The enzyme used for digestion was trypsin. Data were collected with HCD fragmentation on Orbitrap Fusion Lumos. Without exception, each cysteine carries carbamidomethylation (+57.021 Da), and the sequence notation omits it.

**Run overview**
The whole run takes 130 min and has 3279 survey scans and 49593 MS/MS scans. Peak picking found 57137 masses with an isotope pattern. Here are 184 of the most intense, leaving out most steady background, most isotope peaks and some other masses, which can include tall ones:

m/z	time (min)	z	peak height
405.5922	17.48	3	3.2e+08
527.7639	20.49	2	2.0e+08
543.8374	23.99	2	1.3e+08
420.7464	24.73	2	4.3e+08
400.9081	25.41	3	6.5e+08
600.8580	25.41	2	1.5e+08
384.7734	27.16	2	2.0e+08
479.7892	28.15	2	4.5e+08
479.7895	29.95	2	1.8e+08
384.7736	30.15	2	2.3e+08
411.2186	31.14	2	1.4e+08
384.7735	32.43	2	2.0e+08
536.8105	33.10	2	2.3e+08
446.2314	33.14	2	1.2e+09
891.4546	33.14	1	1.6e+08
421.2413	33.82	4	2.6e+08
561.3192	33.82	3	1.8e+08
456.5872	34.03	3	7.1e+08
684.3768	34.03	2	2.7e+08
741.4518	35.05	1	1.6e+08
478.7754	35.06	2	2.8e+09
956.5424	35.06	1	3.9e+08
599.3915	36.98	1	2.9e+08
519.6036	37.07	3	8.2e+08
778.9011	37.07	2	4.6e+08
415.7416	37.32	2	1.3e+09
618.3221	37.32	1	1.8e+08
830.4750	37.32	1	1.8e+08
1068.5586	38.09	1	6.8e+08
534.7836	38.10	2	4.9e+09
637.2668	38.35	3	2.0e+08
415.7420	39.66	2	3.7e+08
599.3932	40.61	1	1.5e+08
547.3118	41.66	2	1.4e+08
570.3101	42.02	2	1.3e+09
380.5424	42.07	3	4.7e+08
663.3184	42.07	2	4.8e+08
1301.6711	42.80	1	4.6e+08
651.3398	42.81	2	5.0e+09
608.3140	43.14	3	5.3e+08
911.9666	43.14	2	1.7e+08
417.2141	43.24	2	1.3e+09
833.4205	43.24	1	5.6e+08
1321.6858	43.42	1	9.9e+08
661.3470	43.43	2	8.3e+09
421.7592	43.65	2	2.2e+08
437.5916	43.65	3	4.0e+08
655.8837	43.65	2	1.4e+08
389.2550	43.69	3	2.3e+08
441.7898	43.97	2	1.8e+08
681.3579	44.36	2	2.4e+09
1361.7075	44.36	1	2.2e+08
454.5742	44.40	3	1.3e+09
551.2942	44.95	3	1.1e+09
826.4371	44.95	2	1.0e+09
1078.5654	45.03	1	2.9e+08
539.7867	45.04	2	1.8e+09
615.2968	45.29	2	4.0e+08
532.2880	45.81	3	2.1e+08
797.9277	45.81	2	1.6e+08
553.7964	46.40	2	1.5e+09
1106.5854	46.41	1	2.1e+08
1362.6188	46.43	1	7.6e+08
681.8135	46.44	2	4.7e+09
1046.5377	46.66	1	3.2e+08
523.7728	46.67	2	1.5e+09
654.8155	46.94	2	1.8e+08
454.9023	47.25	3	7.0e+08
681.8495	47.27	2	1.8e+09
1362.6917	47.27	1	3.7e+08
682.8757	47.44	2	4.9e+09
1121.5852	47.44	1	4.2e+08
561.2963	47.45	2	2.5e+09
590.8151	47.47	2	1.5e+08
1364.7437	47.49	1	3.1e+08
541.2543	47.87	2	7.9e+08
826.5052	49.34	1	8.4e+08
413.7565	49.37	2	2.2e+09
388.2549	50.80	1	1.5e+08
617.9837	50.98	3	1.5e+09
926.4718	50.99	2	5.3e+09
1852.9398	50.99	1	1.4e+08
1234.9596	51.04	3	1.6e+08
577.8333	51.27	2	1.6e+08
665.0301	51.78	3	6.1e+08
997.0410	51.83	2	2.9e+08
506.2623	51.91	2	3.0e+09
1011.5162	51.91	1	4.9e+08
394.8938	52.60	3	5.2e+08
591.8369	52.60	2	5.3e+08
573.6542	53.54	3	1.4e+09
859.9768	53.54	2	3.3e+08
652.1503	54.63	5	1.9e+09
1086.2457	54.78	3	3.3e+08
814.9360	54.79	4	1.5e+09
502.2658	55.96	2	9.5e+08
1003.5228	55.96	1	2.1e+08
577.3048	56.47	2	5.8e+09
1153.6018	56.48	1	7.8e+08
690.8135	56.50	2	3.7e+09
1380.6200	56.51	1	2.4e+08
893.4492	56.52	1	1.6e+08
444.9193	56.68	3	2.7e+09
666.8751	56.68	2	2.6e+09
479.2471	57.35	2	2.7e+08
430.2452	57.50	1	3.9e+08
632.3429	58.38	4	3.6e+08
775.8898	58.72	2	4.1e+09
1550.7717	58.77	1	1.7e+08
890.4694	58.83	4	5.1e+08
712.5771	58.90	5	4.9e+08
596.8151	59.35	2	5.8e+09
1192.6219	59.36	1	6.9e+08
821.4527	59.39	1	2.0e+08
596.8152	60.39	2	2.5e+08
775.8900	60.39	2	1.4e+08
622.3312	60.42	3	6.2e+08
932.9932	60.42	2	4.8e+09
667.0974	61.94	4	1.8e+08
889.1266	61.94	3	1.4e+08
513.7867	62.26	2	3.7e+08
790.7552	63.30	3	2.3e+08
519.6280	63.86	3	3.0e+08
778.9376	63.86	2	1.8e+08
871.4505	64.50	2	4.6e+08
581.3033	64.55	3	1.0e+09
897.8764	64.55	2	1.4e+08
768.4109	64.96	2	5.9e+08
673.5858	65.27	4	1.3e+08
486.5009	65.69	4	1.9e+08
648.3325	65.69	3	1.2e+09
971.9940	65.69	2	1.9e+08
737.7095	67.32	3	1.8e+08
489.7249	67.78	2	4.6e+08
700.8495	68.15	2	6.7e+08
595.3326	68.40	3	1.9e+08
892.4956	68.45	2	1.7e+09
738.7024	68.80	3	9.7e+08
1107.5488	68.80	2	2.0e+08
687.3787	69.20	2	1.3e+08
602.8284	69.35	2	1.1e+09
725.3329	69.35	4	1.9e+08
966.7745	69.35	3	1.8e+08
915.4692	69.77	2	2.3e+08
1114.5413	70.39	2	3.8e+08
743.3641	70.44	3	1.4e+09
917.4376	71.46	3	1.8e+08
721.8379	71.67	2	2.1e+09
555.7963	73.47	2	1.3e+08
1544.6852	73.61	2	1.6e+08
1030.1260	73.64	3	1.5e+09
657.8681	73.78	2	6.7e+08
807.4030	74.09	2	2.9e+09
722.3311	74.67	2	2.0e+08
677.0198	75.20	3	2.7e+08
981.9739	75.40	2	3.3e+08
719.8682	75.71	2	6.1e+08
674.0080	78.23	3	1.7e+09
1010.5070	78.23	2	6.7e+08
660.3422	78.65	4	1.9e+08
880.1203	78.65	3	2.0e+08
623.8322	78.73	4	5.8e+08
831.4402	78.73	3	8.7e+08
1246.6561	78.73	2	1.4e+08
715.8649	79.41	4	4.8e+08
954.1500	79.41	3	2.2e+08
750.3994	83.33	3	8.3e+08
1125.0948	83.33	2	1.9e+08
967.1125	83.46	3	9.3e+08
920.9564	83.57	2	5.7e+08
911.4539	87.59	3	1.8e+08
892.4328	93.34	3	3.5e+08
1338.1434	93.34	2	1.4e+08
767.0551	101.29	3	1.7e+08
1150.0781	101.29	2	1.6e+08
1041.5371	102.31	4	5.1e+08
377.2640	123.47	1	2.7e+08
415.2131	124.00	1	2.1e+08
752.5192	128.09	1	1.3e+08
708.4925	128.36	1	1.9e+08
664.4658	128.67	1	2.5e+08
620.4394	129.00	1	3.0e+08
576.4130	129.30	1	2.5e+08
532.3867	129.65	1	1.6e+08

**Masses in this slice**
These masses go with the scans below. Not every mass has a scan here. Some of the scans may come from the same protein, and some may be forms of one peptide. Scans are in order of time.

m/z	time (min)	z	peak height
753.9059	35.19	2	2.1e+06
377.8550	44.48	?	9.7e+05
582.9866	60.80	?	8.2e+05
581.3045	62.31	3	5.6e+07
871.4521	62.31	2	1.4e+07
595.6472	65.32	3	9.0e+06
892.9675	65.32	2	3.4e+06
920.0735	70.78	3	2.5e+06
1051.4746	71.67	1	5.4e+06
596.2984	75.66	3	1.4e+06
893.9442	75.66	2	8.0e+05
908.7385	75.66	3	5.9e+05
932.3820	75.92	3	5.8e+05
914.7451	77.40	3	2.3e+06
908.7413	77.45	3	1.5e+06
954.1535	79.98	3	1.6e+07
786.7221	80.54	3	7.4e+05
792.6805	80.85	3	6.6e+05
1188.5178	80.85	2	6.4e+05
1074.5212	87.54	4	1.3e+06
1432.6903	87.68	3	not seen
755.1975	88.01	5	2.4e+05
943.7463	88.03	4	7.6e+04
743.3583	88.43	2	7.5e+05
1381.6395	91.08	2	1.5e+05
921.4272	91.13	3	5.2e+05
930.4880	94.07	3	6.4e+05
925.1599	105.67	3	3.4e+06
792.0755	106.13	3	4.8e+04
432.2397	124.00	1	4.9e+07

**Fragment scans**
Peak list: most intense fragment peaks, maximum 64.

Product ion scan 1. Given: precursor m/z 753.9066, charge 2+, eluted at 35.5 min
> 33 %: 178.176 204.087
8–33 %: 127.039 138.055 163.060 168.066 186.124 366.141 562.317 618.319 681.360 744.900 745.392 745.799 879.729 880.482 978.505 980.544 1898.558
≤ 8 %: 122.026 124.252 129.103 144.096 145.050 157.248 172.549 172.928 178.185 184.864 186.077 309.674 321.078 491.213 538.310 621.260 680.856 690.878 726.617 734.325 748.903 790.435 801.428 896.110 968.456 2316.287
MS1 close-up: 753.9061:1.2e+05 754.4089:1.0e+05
Assignments:
y5	562.317
y7	790.435
b2	186.124
b6	618.319
b13++	680.856
y1-H2O	129.103
p-H2O++	744.900
p-NH3++	745.392
b13++ 13C	681.360
Plausible peptides: {"GKTTETVLDSQVTK": "65%"}

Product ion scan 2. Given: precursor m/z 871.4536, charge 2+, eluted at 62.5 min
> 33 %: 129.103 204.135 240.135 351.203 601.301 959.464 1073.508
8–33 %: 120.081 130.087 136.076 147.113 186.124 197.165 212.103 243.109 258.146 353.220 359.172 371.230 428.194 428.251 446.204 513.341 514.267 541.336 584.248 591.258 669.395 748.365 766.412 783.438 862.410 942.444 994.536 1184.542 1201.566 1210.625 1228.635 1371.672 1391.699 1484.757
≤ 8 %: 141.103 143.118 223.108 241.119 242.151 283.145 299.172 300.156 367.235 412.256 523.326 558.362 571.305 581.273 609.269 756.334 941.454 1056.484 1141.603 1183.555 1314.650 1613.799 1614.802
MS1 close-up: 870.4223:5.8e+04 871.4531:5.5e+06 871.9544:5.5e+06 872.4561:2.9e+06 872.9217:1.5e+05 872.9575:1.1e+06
Assignments:
y1	147.113
y2	204.135
y3	351.203
y4	514.267
y5	601.301
y6	748.365
y7	862.410
y8	959.464
y9	1073.508
y10	1201.566
y11	1314.650
y12	1371.672
y13	1484.757
y14	1613.799
b2	258.146
b3	371.230
b4	428.251
b5	541.336
b6	669.395
b7	783.438
b9	994.536
b10	1141.603
b10++	571.305
b11	1228.635
b12	1391.699
y1-H2O	129.103
y1-NH3	130.087
y2-H2O	186.124
y8-H2O	941.454
y8-NH3	942.444
y9-NH3	1056.484
y10-H2O	1183.555
y10-NH3	1184.542
b2-H2O	240.135
b2-NH3	241.119
b3-H2O	353.220
b5-H2O	523.326
b7-NH3	766.412
b11-H2O	1210.625
a5	513.341
NP internal	212.103
IQ internal	242.151
QN internal	243.109
GIQ internal	299.172
ELG internal	300.156
PNF internal	359.172
LGIQ internal	412.256
PNFS internal	446.204
PNFSY internal	609.269
PNFSYF internal	756.334
imm(F)	120.081
imm(Y)	136.076
y14 13C	1614.802
Plausible peptides: {"KELGIQNPNFSYFGK": "99%"}

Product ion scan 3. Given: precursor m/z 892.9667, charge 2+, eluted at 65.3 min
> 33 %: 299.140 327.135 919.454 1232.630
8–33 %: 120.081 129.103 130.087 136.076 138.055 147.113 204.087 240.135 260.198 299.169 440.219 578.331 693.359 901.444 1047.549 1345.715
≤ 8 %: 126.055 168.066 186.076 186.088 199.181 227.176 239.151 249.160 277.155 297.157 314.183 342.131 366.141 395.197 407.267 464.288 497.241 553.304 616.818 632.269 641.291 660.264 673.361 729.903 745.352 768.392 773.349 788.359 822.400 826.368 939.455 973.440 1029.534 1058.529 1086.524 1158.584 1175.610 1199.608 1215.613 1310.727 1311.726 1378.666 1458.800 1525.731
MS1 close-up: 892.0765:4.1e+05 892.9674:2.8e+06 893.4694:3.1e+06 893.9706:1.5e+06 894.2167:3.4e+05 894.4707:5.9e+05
Assignments:
y1	147.113
y2	260.198
y3	407.267
y4	464.288
y6	578.331
y7	693.359
y8	822.400
y9	919.454
y10	1047.549
y11	1175.610
y12	1232.630
y12++	616.818
y13	1345.715
y13++	673.361
y14	1458.800
y14++	729.903
b2	327.135
b3	440.219
b4	553.304
b13	1378.666
b14	1525.731
y1-H2O	129.103
y1-NH3	130.087
y9-H2O	901.444
y10-H2O	1029.534
y11-NH3	1158.584
y12-NH3	1215.613
a2	299.140
GQ internal	186.088
IL-CO internal	199.181
IL internal	227.176
YI-CO internal	249.160
YI internal	277.155
GQK internal	314.183
PED internal	342.131
imm(F)	120.081
imm(Y)	136.076
Plausible peptides: {"YYILGQKPEDGGGFLK": "99%"}

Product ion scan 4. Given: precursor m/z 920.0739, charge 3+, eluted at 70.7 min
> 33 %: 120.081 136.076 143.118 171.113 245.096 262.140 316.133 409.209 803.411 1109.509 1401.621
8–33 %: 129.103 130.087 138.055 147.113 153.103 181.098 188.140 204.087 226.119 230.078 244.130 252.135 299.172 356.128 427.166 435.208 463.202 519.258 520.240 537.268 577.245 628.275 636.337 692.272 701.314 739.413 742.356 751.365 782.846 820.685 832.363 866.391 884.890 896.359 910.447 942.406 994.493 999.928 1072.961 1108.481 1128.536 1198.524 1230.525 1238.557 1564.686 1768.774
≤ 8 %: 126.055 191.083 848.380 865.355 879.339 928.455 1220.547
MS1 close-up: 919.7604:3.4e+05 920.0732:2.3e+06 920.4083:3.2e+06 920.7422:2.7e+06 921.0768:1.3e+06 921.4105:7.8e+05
Assignments:
y1	147.113
y2	262.140
y3	409.209
y4	537.268
y5	636.337
y6	751.365
y7	866.391
y8	994.493
y9	1109.509
y10	1238.557
y11	1401.621
y11++	701.314
y12	1564.686
y12++	782.846
y14	1768.774
y14++	884.890
y15++	942.406
y17++	1072.961
y18++	1108.481
y20++	1230.525
y20+++	820.685
b2	171.113
b3	299.172
y1-H2O	129.103
y1-NH3	130.087
y2-H2O	244.130
y4-H2O	519.258
y4-NH3	520.240
y7-H2O	848.380
y10-H2O	1220.547
y20-CH4SO++	1198.524
b2-H2O	153.103
a2	143.118
QP internal	226.119
ND internal	230.078
PM(+15.99) internal	245.096
PM(+15.99)A internal	316.133
PM(+15.99)AF internal	463.202
PM(+15.99)AFN internal	577.245
PM(+15.99)AFND internal	692.272
imm(F)	120.081
imm(Y)	136.076
Plausible peptides: {"GLQPM(+15.99)AFNDGFYYEDKDDVQFDK": "99%"}

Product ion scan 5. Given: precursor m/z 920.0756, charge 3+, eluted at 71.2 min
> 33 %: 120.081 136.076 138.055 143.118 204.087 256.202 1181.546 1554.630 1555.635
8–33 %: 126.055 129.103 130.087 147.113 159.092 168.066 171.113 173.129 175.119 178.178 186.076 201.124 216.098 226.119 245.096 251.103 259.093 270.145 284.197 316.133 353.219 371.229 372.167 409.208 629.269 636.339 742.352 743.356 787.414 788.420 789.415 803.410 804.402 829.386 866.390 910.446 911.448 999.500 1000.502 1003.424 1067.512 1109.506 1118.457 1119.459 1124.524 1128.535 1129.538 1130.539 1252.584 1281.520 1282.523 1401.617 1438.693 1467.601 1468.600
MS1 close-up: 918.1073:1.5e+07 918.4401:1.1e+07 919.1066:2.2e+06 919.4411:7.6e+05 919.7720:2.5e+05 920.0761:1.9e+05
The same precursor as scan 4 and at about the same time. The peaks in common include scan 4's b2, y1, y3, y5, y7, y9 and y11.
Assignments:
y1	147.113
y3	409.208
y5	636.339
y7	866.390
y9	1109.506
y11	1401.617
b2	171.113
y1-H2O	129.103
y1-NH3	130.087
b7-H2O	743.356
a2	143.118
PM(+15.99)A internal	316.133
imm(F)	120.081
imm(Y)	136.076
Plausible peptides: {"GLQPM(+15.99)AFNDGFYYEDKDDVQFDK": "90%"}

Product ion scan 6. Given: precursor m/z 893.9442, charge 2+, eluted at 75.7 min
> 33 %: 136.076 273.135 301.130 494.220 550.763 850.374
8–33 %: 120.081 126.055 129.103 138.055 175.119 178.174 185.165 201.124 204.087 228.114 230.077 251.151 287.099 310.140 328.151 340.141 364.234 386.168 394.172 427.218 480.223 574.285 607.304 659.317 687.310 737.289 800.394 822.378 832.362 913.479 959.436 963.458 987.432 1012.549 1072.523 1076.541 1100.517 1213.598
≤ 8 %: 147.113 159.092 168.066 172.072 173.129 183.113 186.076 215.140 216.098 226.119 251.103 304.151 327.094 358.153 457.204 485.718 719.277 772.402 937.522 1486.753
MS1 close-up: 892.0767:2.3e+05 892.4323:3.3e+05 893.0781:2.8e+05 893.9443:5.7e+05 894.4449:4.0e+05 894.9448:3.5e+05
Assignments:
y3	304.151
y6	574.285
y14	1486.753
b2	301.130
b3	358.153
b6	737.289
b7	850.374
b8	987.432
b8++	494.220
b9	1100.517
b9++	550.763
b10	1213.598
b10++	607.304
y5-H2O	457.204
b3-H2O	340.141
b6-H2O	719.277
b7-H2O	832.362
a2	273.135
a7	822.378
a8	959.436
a9	1072.523
GN internal	172.072
ND internal	230.077
LH internal	251.151
GND internal	287.099
LHL internal	364.234
VGND internal	386.168
imm(Y)	136.076
Plausible peptides: {"HYGYTDLHLLVGNDGL": "99%"}

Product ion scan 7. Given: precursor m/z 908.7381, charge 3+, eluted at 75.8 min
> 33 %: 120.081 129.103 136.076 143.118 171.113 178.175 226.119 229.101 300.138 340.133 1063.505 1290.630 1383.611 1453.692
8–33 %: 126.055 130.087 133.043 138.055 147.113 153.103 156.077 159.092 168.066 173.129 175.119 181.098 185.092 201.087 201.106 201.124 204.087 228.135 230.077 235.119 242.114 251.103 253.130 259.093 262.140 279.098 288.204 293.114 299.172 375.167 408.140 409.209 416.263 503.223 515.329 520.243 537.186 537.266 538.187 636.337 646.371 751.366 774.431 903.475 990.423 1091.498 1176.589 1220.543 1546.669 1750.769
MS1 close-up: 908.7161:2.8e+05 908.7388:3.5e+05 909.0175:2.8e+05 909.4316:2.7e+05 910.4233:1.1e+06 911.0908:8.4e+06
Assignments:
y1	147.113
y2	262.140
y3	409.209
y4	537.266
y5	636.337
y6	751.366
y9	1091.498
y10	1220.543
y11	1383.611
y12	1546.669
y14	1750.769
y16++	990.423
b2	171.113
b3	299.172
y1-H2O	129.103
y1-NH3	130.087
y4-NH3	520.243
b2-H2O	153.103
a2	143.118
PMA internal	300.138
imm(F)	120.081
imm(Y)	136.076
Plausible peptides: {"GLQPMAFNDGFYYED(-18.01)KDDVQFDK": "45%", "GLQPMAFNDGFYYEDKD(-18.01)DVQFDK": "45%"}
Too few site-determining ions to place the modification firmly.

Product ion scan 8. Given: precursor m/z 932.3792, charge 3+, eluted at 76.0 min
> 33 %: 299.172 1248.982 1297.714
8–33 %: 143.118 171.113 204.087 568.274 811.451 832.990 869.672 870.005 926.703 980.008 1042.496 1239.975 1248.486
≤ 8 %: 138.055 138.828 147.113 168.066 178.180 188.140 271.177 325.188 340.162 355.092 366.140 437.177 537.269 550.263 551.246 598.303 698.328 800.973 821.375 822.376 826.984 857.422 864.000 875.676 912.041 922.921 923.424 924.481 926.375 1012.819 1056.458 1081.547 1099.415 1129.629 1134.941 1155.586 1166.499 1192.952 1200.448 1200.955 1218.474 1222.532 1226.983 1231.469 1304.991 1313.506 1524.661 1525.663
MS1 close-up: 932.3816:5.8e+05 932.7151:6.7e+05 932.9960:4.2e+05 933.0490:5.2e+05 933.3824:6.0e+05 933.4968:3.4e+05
Assignments:
y1	147.113
y4	537.269
y17++	1099.415
y18++	1134.941
y19++	1200.448
y20++	1248.982
y20+++	832.990
y21+++	875.676
b2	171.113
b3	299.172
b6	598.303
y20-H2O++	1239.975
a2	143.118
a3	271.177
p-H2O+++	926.375
p-NH3+++	926.703
y19++ 13C	1200.955
Plausible peptides: {"GLQPMAFNDGFYYEDKDDVQFDK + an iron(III) ion in place of three protons (+52.911 Da) (site open)": "40%"}

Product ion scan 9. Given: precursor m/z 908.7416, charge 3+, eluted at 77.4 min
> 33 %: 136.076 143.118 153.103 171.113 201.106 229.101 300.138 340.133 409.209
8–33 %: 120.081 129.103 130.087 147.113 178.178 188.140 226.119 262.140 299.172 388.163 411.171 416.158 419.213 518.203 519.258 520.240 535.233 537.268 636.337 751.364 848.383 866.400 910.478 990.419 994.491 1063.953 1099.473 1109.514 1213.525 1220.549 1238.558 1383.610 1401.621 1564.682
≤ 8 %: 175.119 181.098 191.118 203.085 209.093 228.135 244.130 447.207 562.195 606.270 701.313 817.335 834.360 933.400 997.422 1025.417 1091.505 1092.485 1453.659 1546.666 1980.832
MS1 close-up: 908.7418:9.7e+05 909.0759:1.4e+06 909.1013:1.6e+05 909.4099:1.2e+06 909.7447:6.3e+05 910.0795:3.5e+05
Against scan 4, this peptide measures about 34.00 Da lighter. Shared peaks include that scan's y5, y6, y8, y9, y10, y11, y11++ and y12. Shifted by that mass, divided by the ion's charge: that scan's y20++ to 1213.525.
Assignments:
y1	147.113
y2	262.140
y3	409.209
y4	537.268
y5	636.337
y6	751.364
y8	994.491
y9	1109.514
y10	1238.558
y11	1401.621
y11++	701.313
y12	1564.682
y15++	933.400
y16++	990.419
y17++	1063.953
y18++	1099.473
y20++	1213.525
b2	171.113
b3	299.172
y1-H2O	129.103
y1-NH3	130.087
y2-H2O	244.130
y4-H2O	519.258
y4-NH3	520.240
y7-H2O	848.383
y9-H2O	1091.505
y9-NH3	1092.485
y10-H2O	1220.549
y11-H2O	1383.610
y12-H2O	1546.666
b2-H2O	153.103
a2	143.118
PM-CO internal	201.106
MA internal	203.085
QP internal	226.119
VQ internal	228.135
PM internal	229.101
PMA internal	300.138
FND(-18.01)G internal	416.158
PMAF internal	447.207
imm(F)	120.081
imm(Y)	136.076
Plausible peptides: {"GLQPMAFND(-18.01)GFYYEDKDDVQFDK": "85%"}

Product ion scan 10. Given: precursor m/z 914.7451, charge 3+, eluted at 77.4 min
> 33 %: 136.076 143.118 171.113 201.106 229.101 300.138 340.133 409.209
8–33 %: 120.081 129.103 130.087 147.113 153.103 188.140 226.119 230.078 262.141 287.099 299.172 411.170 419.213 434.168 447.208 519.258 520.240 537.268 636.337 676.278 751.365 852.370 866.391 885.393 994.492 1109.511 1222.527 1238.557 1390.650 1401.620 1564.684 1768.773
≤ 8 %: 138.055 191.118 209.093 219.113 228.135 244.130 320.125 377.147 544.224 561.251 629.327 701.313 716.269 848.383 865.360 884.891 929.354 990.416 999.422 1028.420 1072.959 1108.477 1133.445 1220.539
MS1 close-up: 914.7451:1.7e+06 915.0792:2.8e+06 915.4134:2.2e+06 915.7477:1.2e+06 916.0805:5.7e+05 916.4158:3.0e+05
Against scan 4, the neutral mass is about 15.99 Da lighter. Shared peaks include that scan's y10, y11, y11++, y12, y14, y14++, y17++ and y18++. Moved by the same mass, divided by the ion's charge: scan 4's y20++ to 1222.527.
Assignments:
y1	147.113
y2	262.141
y3	409.209
y4	537.268
y5	636.337
y6	751.365
y7	866.391
y8	994.492
y9	1109.511
y10	1238.557
y11	1401.620
y11++	701.313
y12	1564.684
y14	1768.773
y14++	884.891
y16++	999.422
y17++	1072.959
y18++	1108.477
y20++	1222.527
b2	171.113
b3	299.172
y1-H2O	129.103
y1-NH3	130.087
y2-H2O	244.130
y4-H2O	519.258
y4-NH3	520.240
y7-H2O	848.383
y10-H2O	1220.539
y16-H2O++	990.416
b2-H2O	153.103
a2	143.118
AF-CO internal	191.118
PM-CO internal	201.106
AF internal	219.113
QP internal	226.119
VQ internal	228.135
PM internal	229.101
ND internal	230.078
NDG internal	287.099
PMA internal	300.138
DGF internal	320.125
FND internal	377.147
FNDG internal	434.168
PMAF internal	447.208
PMAFN internal	561.251
PMAFND internal	676.278
imm(F)	120.081
imm(Y)	136.076
y14++ 13C	885.393
Plausible peptides: {"GLQPMAFNDGFYYEDKDDVQFDK": "99%"}

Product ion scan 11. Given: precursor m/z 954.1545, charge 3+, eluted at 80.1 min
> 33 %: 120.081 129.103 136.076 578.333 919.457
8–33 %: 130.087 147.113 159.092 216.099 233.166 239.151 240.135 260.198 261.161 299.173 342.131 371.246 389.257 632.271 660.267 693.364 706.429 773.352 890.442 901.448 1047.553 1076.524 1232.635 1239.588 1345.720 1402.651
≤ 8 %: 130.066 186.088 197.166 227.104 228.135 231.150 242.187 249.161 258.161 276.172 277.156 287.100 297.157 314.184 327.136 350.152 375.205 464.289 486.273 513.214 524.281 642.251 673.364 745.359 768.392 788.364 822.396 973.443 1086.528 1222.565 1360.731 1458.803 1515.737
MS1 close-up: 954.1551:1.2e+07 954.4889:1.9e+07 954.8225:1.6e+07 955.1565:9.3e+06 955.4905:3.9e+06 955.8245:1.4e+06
Compared with scan 3, this peptide measures about 1075.52 Da heavier. The peaks in common include scan 3's y7, y8, y9, y10, y12, y13, y13++ and y14. Shifted by that mass: that scan's b2 to 1402.651 (b11 here), b3 to 1515.737 (b12 here).
Assignments:
y1	147.113
y2	260.198
y4	464.289
y5++	261.161
y6	578.333
y7	693.364
y8	822.396
y9	919.457
y10	1047.553
y10++	524.281
y12	1232.635
y13	1345.720
y13++	673.364
y14	1458.803
b2	276.172
b3	389.257
b8	890.442
b9	1076.524
b10	1239.588
b11	1402.651
b12	1515.737
y1-H2O	129.103
y1-NH3	130.087
y2-H2O	242.187
y9-H2O	901.448
b2-H2O	258.161
b3-H2O	371.246
b4-NH3	486.273
b10-NH3	1222.565
GQ internal	186.088
NT internal	216.099
PE internal	227.104
LN internal	228.135
YI-CO internal	249.161
YI internal	277.156
NGD internal	287.100
LGQ internal	299.173
GQK internal	314.184
YY internal	327.136
PED internal	342.131
WY internal	350.152
FLN internal	375.205
WYY internal	513.214
imm(F)	120.081
imm(Y)	136.076
imm(W)	159.092
Plausible peptides: {"KFLNTNGDWYYILGQKPEDGGGFLK": "99%"}

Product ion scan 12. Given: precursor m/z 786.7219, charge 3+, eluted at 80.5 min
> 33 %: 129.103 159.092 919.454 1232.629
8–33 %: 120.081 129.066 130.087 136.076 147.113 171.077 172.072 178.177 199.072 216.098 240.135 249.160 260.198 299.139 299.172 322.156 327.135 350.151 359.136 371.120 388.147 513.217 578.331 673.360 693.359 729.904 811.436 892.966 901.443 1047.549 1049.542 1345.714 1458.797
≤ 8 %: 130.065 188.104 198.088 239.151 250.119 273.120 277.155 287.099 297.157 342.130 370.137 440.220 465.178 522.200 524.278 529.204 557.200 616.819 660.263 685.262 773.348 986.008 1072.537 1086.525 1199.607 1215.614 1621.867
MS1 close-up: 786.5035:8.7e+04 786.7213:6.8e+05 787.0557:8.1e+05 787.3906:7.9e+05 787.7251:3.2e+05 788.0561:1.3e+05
Compared with scan 11, this peptide measures about 502.30 Da lighter. Recurring here: that scan's y7, y9, y10, y10++, y12, y13, y13++ and y14. Moved by the same mass: scan 11's b8 to 388.147 (b4 here).
Assignments:
y1	147.113
y2	260.198
y6	578.331
y7	693.359
y9	919.454
y10	1047.549
y10++	524.278
y12	1232.629
y12++	616.819
y13	1345.714
y13++	673.360
y14	1458.797
y14++	729.904
y15	1621.867
y15++	811.436
y16++	892.966
y17++	986.008
b2	216.098
b3	273.120
b4	388.147
y1-H2O	129.103
y1-NH3	130.087
y9-H2O	901.443
y12-NH3	1215.614
b2-H2O	198.088
b2-NH3	199.072
b4-H2O	370.137
b4-NH3	371.120
b5-NH3	557.200
a2	188.104
NG internal	172.072
YI-CO internal	249.160
YI internal	277.155
NGD internal	287.099
YY-CO internal	299.139
LGQ internal	299.172
WY-CO internal	322.156
YY internal	327.135
PED internal	342.130
WY internal	350.151
GDW internal	359.136
YYI internal	440.220
DWY internal	465.178
WYY internal	513.217
GDWY internal	522.200
imm(F)	120.081
imm(Y)	136.076
imm(W)	159.092
Plausible peptides: {"TNGDWYYILGQKPEDGGGFLK": "99%"}

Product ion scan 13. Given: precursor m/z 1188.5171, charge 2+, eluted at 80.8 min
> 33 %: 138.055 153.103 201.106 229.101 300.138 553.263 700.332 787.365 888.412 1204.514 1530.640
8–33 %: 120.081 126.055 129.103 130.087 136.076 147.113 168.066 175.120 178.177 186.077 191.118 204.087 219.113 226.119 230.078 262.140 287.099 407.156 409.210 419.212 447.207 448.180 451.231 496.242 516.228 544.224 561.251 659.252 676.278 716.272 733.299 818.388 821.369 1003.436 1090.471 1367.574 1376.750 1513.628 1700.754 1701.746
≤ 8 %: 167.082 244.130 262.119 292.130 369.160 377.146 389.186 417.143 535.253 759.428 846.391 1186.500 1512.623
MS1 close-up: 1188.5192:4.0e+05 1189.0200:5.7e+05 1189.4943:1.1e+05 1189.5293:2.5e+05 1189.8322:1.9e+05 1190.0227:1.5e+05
Assignments:
y1	147.113
y2	262.140
y3	409.210
y4	496.242
y5	553.263
y6	700.332
y7	787.365
y8	888.412
y9	1003.436
y10	1090.471
y11	1204.514
y12	1367.574
y13	1530.640
y15	1700.754
b2	229.101
b3	300.138
b4	447.207
b5	561.251
b6	676.278
b7	733.299
b8	846.391
y1-H2O	129.103
y1-NH3	130.087
y2-H2O	244.130
y5-H2O	535.253
y11-H2O	1186.500
y13-H2O	1512.623
y13-NH3	1513.628
b5-NH3	544.224
b6-NH3	659.252
b7-NH3	716.272
a2	201.106
a4	419.212
a8	818.388
AF-CO internal	191.118
AF internal	219.113
ND internal	230.078
FN internal	262.119
NDG internal	287.099
SFG internal	292.130
FND internal	377.146
GSFD internal	407.156
AFND internal	448.180
imm(F)	120.081
imm(Y)	136.076
y15 13C	1701.746
Plausible peptides: {"PMAFNDGIYYNSDTSFGSFDK": "99%"}

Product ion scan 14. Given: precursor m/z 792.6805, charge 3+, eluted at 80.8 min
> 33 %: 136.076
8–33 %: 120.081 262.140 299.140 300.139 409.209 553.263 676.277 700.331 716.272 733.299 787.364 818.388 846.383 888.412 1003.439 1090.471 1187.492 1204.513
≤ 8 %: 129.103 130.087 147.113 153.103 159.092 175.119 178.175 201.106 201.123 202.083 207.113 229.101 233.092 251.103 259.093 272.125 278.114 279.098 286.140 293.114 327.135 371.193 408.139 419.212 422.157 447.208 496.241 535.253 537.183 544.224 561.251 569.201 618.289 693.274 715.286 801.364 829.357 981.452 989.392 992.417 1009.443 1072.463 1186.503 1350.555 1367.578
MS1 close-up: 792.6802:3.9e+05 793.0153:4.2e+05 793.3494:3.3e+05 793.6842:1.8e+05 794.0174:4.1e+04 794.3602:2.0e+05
Same neutral mass as scan 13, in a different charge state and at about the same time. The peaks in common include scan 13's y5, y6, y7, y8, y9, y10, y11 and y12.
Assignments:
y1	147.113
y2	262.140
y3	409.209
y4	496.241
y5	553.263
y6	700.331
y7	787.364
y8	888.412
y9	1003.439
y10	1090.471
y11	1204.513
y12	1367.578
b2	229.101
b3	300.139
b4	447.208
b5	561.251
b6	676.277
b7	733.299
b8	846.383
b9	1009.443
y1-H2O	129.103
y1-NH3	130.087
y5-H2O	535.253
y10-H2O	1072.463
y11-H2O	1186.503
y11-NH3	1187.492
y12-NH3	1350.555
b5-NH3	544.224
b7-H2O	715.286
b7-NH3	716.272
b8-NH3	829.357
b9-NH3	992.417
a2	201.106
a4	419.212
a8	818.388
a9	981.452
NS internal	202.083
YN internal	278.114
DGI internal	286.140
YY-CO internal	299.140
YY internal	327.135
imm(F)	120.081
imm(Y)	136.076
Plausible peptides: {"PMAFNDGIYYNSDTSFGSFDK": "99%"}

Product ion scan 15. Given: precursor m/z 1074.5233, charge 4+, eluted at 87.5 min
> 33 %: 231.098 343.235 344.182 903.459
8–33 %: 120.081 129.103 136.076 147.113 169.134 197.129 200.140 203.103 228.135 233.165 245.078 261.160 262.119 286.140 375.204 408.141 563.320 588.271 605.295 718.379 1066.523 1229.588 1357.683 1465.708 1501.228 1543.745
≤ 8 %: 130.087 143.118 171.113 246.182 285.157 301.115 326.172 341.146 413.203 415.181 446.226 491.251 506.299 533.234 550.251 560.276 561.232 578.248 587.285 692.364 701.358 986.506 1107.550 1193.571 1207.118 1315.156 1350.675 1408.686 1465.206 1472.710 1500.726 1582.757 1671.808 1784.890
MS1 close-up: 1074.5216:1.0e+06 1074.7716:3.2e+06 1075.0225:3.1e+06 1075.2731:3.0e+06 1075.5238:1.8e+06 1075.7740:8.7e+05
Assignments:
y1	147.113
y2	246.182
y3	343.235
y4	506.299
y5	563.320
y6	692.364
y8	903.459
y9	1066.523
y10	1229.588
y11	1357.683
y12	1472.710
y13	1543.745
y14	1671.808
y15	1784.890
y19++	1107.550
y21++	1207.118
y23++	1315.156
y24++	1350.675
y26++	1465.206
y27++	1500.726
b2	231.098
b3	344.182
b4	491.251
b5	605.295
b6	718.379
y1-H2O	129.103
y1-NH3	130.087
b3-H2O	326.172
b5-H2O	587.285
b5-NH3	588.271
b6-NH3	701.358
a2	203.103
IG-CO internal	143.118
PV-CO internal	169.134
IG internal	171.113
PV internal	197.129
AK internal	200.140
NI internal	228.135
IF-CO internal	233.165
DE internal	245.078
IF internal	261.160
FN internal	262.119
NIG internal	285.157
GLD internal	286.140
AND internal	301.115
PNE internal	341.146
IFN internal	375.204
DEY internal	408.141
GLDE internal	415.181
PNEGY internal	561.232
imm(F)	120.081
imm(Y)	136.076
y26++ 13C	1465.708
y27++ 13C	1501.228
Plausible peptides: {"TEIFNIGLDEYANDATDAKGWSVLQADKYYPNEGYPVK": "99%"}

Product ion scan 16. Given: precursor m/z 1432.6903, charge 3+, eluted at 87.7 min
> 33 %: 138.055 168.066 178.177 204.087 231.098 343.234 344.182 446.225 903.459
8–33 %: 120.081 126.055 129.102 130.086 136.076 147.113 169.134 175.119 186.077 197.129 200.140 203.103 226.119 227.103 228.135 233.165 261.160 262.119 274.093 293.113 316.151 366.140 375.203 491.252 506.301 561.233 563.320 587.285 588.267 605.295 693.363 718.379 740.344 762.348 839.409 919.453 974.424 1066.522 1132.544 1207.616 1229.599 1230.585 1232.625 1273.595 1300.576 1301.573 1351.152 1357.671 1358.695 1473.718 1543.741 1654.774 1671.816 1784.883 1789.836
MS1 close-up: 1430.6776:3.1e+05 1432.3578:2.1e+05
Assignments:
y1	147.113
y3	343.234
y4	506.301
y5	563.320
y8	903.459
y9	1066.522
y10	1229.599
y11	1357.671
y13	1543.741
y14	1671.816
y15	1784.883
y32++	1789.836
b2	231.098
b3	344.182
b4	491.252
b5	605.295
b6	718.379
b10	1132.544
y1-H2O	129.102
y1-NH3	130.086
y14-NH3	1654.774
b5-H2O	587.285
b5-NH3	588.267
a2	203.103
PV-CO internal	169.134
PV internal	197.129
AK internal	200.140
NI internal	228.135
IF-CO internal	233.165
IF internal	261.160
FN internal	262.119
EY internal	293.113
IFN internal	375.203
PNEGY internal	561.233
imm(F)	120.081
imm(Y)	136.076
Plausible peptides: {"TEIFNIGLDEYAN(+0.98)DATDAKGWSVLQADKYYPNEGYPVK": "30%", "TEIFNIGLDEYANDATDAKGWSVLQADKYYPNEGYPVK as its M+1 isotope": "5%", "TEIFNIGLDEYANDATDAKGWSVLQ(+0.98)ADKYYPNEGYPVK": "5%"}

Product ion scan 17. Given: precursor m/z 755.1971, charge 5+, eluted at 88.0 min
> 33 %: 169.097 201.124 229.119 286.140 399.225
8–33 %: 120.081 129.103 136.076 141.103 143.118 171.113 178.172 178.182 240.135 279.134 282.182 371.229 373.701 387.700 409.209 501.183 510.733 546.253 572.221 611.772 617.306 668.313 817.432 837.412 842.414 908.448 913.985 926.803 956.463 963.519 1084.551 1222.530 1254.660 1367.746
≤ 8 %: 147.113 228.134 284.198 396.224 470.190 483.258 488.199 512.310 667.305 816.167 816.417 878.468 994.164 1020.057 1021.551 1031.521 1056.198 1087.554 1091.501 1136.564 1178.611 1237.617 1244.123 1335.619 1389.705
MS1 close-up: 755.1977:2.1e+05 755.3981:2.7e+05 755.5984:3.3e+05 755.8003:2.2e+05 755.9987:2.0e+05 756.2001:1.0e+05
Assignments:
y1	147.113
y3	409.209
y5	617.306
y7	842.414
y8	956.463
y9	1084.551
y11	1254.660
y12	1367.746
y15++	878.468
y16++	913.985
y17++	963.519
y18++	1020.057
y21++	1178.611
y22++	1244.123
y25++	1389.705
y25+++	926.803
y28+++	1031.521
y30+++	1087.554
b2	229.119
b3	286.140
b4	399.225
b5	512.310
y1-H2O	129.103
a2	201.124
a4	371.229
PA-CO internal	141.103
IG-CO internal	143.118
PA internal	169.097
IG internal	171.113
IN internal	228.134
IPA internal	282.182
IGL internal	284.198
PAIN internal	396.224
PAINS internal	483.258
imm(F)	120.081
Plausible peptides: {"DIGLIPAINSPGHMDAMLVAMEKLGIKNPQAHFDK": "99%"}

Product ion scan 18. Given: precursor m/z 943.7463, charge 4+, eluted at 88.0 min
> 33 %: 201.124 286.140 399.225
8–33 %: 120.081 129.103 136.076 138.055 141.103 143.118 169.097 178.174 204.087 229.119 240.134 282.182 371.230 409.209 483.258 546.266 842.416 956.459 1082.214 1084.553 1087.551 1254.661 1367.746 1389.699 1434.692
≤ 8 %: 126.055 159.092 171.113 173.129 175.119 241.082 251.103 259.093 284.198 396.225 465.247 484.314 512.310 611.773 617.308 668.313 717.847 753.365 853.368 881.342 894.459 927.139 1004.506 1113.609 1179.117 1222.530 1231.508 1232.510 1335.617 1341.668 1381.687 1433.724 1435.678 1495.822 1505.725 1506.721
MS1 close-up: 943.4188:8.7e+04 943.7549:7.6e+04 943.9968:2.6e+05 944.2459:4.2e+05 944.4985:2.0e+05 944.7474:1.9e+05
Same neutral mass as scan 17, at another charge and at about the same time. The peaks in common include scan 17's y5, y7, y8, y9, y11, y12, y25++ and y30+++.
Assignments:
y3	409.209
y4	546.266
y5	617.308
y7	842.416
y8	956.459
y9	1084.553
y11	1254.661
y12	1367.746
y24+++	894.459
y25++	1389.699
y30+++	1087.551
b2	229.119
b3	286.140
b4	399.225
b5	512.310
y1-H2O	129.103
a2	201.124
a4	371.230
a5	484.314
PA-CO internal	141.103
IG-CO internal	143.118
PA internal	169.097
IG internal	171.113
IPA internal	282.182
IGL internal	284.198
PAIN internal	396.225
PAINS internal	483.258
imm(F)	120.081
Plausible peptides: {"DIGLIPAINSPGHMDAMLVAMEKLGIKNPQAHFDK": "90%"}

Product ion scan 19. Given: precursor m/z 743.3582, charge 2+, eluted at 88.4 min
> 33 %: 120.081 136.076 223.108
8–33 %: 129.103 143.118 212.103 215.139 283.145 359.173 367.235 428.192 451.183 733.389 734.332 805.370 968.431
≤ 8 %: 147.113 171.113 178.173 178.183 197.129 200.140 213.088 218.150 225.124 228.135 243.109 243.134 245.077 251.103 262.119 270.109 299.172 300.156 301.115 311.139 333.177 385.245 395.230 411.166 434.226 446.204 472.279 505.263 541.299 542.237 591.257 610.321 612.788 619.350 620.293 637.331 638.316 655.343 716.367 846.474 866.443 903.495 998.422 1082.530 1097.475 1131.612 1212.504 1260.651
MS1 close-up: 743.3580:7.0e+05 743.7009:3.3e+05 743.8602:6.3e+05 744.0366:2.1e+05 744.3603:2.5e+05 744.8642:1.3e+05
Assignments:
y2	223.108
b2	243.134
b3	300.156
b5	541.299
b6	655.343
b8	866.443
b2-H2O	225.124
b4-H2O	395.230
b6-H2O	637.331
b6-NH3	638.316
b10-H2O	1082.530
a2	215.139
LG-CO internal	143.118
LG internal	171.113
NP internal	212.103
QN internal	243.109
SY internal	251.103
NF internal	262.119
YF-CO internal	283.145
GIQ internal	299.172
YF internal	311.139
PNF internal	359.173
PNFS internal	446.204
imm(F)	120.081
imm(Y)	136.076
Plausible peptides: {"ELGIQNPNFSYFG": "99%"}

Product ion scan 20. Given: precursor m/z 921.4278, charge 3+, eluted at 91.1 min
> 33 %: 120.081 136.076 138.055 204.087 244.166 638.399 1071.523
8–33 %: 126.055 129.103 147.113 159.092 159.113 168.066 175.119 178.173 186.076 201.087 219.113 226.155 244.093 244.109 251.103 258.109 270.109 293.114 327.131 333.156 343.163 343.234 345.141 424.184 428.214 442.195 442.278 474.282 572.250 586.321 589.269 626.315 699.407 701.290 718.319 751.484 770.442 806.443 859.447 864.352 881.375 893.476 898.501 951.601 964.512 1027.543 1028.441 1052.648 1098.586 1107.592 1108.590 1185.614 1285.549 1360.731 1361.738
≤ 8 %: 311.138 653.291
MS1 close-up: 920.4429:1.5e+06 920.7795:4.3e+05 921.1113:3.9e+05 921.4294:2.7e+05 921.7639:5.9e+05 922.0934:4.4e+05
Assignments:
y1	147.113
y2	244.166
y3	343.234
y5	586.321
y6	699.407
y7	770.442
y8	898.501
y9	1027.543
y10	1098.586
y11	1185.614
b2	219.113
b3	333.156
b6	589.269
b7	718.319
b8	881.375
b9	1028.441
b12	1285.549
y1-H2O	129.103
y2-H2O	226.155
b6-NH3	572.250
b7-NH3	701.290
b8-NH3	864.352
AAD internal	258.109
NEV internal	343.163
ALNE internal	428.214
imm(F)	120.081
imm(Y)	136.076
Plausible peptides: {"FANANAEYFAADYESAEQALNEVPK": "99%"}

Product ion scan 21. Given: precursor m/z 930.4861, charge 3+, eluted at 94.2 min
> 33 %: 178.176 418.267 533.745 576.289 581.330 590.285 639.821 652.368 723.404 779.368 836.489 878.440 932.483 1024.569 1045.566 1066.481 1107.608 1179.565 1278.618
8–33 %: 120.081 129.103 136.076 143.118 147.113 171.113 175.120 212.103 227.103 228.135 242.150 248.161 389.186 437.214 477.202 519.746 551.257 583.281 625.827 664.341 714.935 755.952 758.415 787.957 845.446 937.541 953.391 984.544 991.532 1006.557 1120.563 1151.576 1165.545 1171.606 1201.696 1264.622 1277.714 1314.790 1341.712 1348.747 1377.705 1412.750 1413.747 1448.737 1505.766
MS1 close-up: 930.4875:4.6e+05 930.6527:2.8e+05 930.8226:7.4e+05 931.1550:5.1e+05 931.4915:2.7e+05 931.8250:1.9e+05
Assignments:
y1	147.113
y2	248.161
y4	418.267
y5	581.330
y6	652.368
y7	723.404
y8	836.489
y9	937.541
y10	1024.569
y11	1171.606
y13	1341.712
y14	1412.750
b11	1066.481
b11++	533.745
b12	1179.565
b12++	590.285
b13++	639.821
b14	1377.705
b15	1448.737
b16	1505.766
y1-H2O	129.103
y10-H2O	1006.557
y11-CH4SO	1107.608
y13-CH4SO	1277.714
y14-CH4SO	1348.747
a12	1151.576
GL-CO internal	143.118
GL internal	171.113
PE internal	227.103
VAG internal	228.135
AGL internal	242.150
AGLM(+15.99) internal	389.186
imm(Y)	136.076
y14 13C	1413.747
Plausible peptides: {"LPETGTHDSAGLVVAGLM(+15.99)STLAAYGLTK": "99%"}

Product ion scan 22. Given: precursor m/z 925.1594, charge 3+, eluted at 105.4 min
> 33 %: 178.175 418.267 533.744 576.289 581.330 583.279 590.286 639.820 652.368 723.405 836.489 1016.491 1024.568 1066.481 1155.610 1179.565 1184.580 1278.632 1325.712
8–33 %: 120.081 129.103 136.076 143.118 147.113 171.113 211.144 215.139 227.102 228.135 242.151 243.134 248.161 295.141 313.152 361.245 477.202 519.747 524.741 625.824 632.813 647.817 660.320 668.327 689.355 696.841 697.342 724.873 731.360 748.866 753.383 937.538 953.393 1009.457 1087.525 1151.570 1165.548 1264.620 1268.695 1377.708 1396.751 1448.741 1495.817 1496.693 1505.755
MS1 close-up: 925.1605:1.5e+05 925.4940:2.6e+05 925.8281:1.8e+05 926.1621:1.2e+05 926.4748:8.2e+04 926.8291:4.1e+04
Relative to scan 21, this peptide measures about 15.98 Da lighter. Recurring here: scan 21's y2, y4, y5, y6, y7, y8, y9 and y10. Shifted by that mass: that scan's y11 to 1155.610, y13 to 1325.712, y14 to 1396.751.
Assignments:
y1	147.113
y2	248.161
y3	361.245
y4	418.267
y5	581.330
y6	652.368
y7	723.405
y8	836.489
y9	937.538
y10	1024.568
y11	1155.610
y12	1268.695
y13	1325.712
y14	1396.751
y15	1495.817
b2	211.144
b10	1009.457
b11	1066.481
b11++	533.744
b12	1179.565
b12++	590.286
b13	1278.632
b13++	639.820
b14	1377.708
b14++	689.355
b15	1448.741
b15++	724.873
b16	1505.755
b16++	753.383
y1-H2O	129.103
b11-H2O++	524.741
a12	1151.570
GL-CO internal	143.118
GL internal	171.113
TL internal	215.139
PE internal	227.102
VAG internal	228.135
AGL internal	242.151
imm(Y)	136.076
Plausible peptides: {"LPETGTHDSAGLVVAGLMSTLAAYGLTK": "99%"}

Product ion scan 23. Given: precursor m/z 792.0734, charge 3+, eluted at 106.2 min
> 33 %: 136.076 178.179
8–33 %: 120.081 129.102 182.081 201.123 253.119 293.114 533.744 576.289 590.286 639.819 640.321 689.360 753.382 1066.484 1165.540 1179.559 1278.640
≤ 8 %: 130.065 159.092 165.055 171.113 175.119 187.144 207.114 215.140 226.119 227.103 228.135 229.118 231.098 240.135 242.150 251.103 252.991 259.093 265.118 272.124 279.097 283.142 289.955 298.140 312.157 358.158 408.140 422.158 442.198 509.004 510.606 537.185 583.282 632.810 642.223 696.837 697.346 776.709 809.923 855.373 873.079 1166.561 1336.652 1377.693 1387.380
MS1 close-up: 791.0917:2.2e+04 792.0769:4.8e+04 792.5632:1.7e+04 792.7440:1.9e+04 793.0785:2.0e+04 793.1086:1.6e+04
Compared with scan 22, the neutral mass is about 399.26 Da lighter. The peaks in common include scan 22's b11++, b12, b12++, b13, b13++, b14, b14++ and b16++.
Assignments:
y1	182.081
y2	253.119
b11	1066.484
b11++	533.744
b12	1179.559
b12++	590.286
b13	1278.640
b13++	639.819
b14	1377.693
b14++	689.360
b16++	753.382
b17++	809.923
VAG internal	228.135
AGL internal	242.150
imm(Y)	136.076
b13++ 13C	640.321
Plausible peptides: {"LPETGTHDSAGLVVAGLMSTLAAY": "90%"}

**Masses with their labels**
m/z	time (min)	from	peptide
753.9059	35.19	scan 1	GKTTETVLDSQVTK (uncertain)
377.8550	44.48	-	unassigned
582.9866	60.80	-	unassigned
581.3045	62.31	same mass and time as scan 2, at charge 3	KELGIQNPNFSYFGK
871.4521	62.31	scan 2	KELGIQNPNFSYFGK
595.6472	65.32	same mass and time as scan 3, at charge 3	YYILGQKPEDGGGFLK
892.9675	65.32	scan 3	YYILGQKPEDGGGFLK
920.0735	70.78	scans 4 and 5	GLQPM(+15.99)AFNDGFYYEDKDDVQFDK
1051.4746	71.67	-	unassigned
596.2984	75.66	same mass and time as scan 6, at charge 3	HYGYTDLHLLVGNDGL
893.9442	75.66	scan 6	HYGYTDLHLLVGNDGL
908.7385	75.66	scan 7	GLQPMAFNDGFYYED(-18.01)KDDVQFDK (site uncertain)
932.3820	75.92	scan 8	GLQPMAFNDGFYYEDKDDVQFDK with an iron(III) ion in place of three protons (+52.911 Da) (unlocalised) (only a guess)
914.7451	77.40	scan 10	GLQPMAFNDGFYYEDKDDVQFDK
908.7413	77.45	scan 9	GLQPMAFND(-18.01)GFYYEDKDDVQFDK
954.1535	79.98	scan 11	KFLNTNGDWYYILGQKPEDGGGFLK
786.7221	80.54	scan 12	TNGDWYYILGQKPEDGGGFLK
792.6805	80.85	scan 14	PMAFNDGIYYNSDTSFGSFDK
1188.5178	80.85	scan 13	PMAFNDGIYYNSDTSFGSFDK
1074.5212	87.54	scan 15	TEIFNIGLDEYANDATDAKGWSVLQADKYYPNEGYPVK
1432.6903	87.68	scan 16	TEIFNIGLDEYAN(+0.98)DATDAKGWSVLQADKYYPNEGYPVK (only a guess)
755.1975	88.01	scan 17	DIGLIPAINSPGHMDAMLVAMEKLGIKNPQAHFDK
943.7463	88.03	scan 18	DIGLIPAINSPGHMDAMLVAMEKLGIKNPQAHFDK
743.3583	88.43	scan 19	ELGIQNPNFSYFG
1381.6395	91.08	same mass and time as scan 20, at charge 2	FANANAEYFAADYESAEQALNEVPK
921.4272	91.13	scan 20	FANANAEYFAADYESAEQALNEVPK
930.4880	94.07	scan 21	LPETGTHDSAGLVVAGLM(+15.99)STLAAYGLTK
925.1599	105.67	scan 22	LPETGTHDSAGLVVAGLMSTLAAYGLTK
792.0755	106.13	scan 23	LPETGTHDSAGLVVAGLMSTLAAY
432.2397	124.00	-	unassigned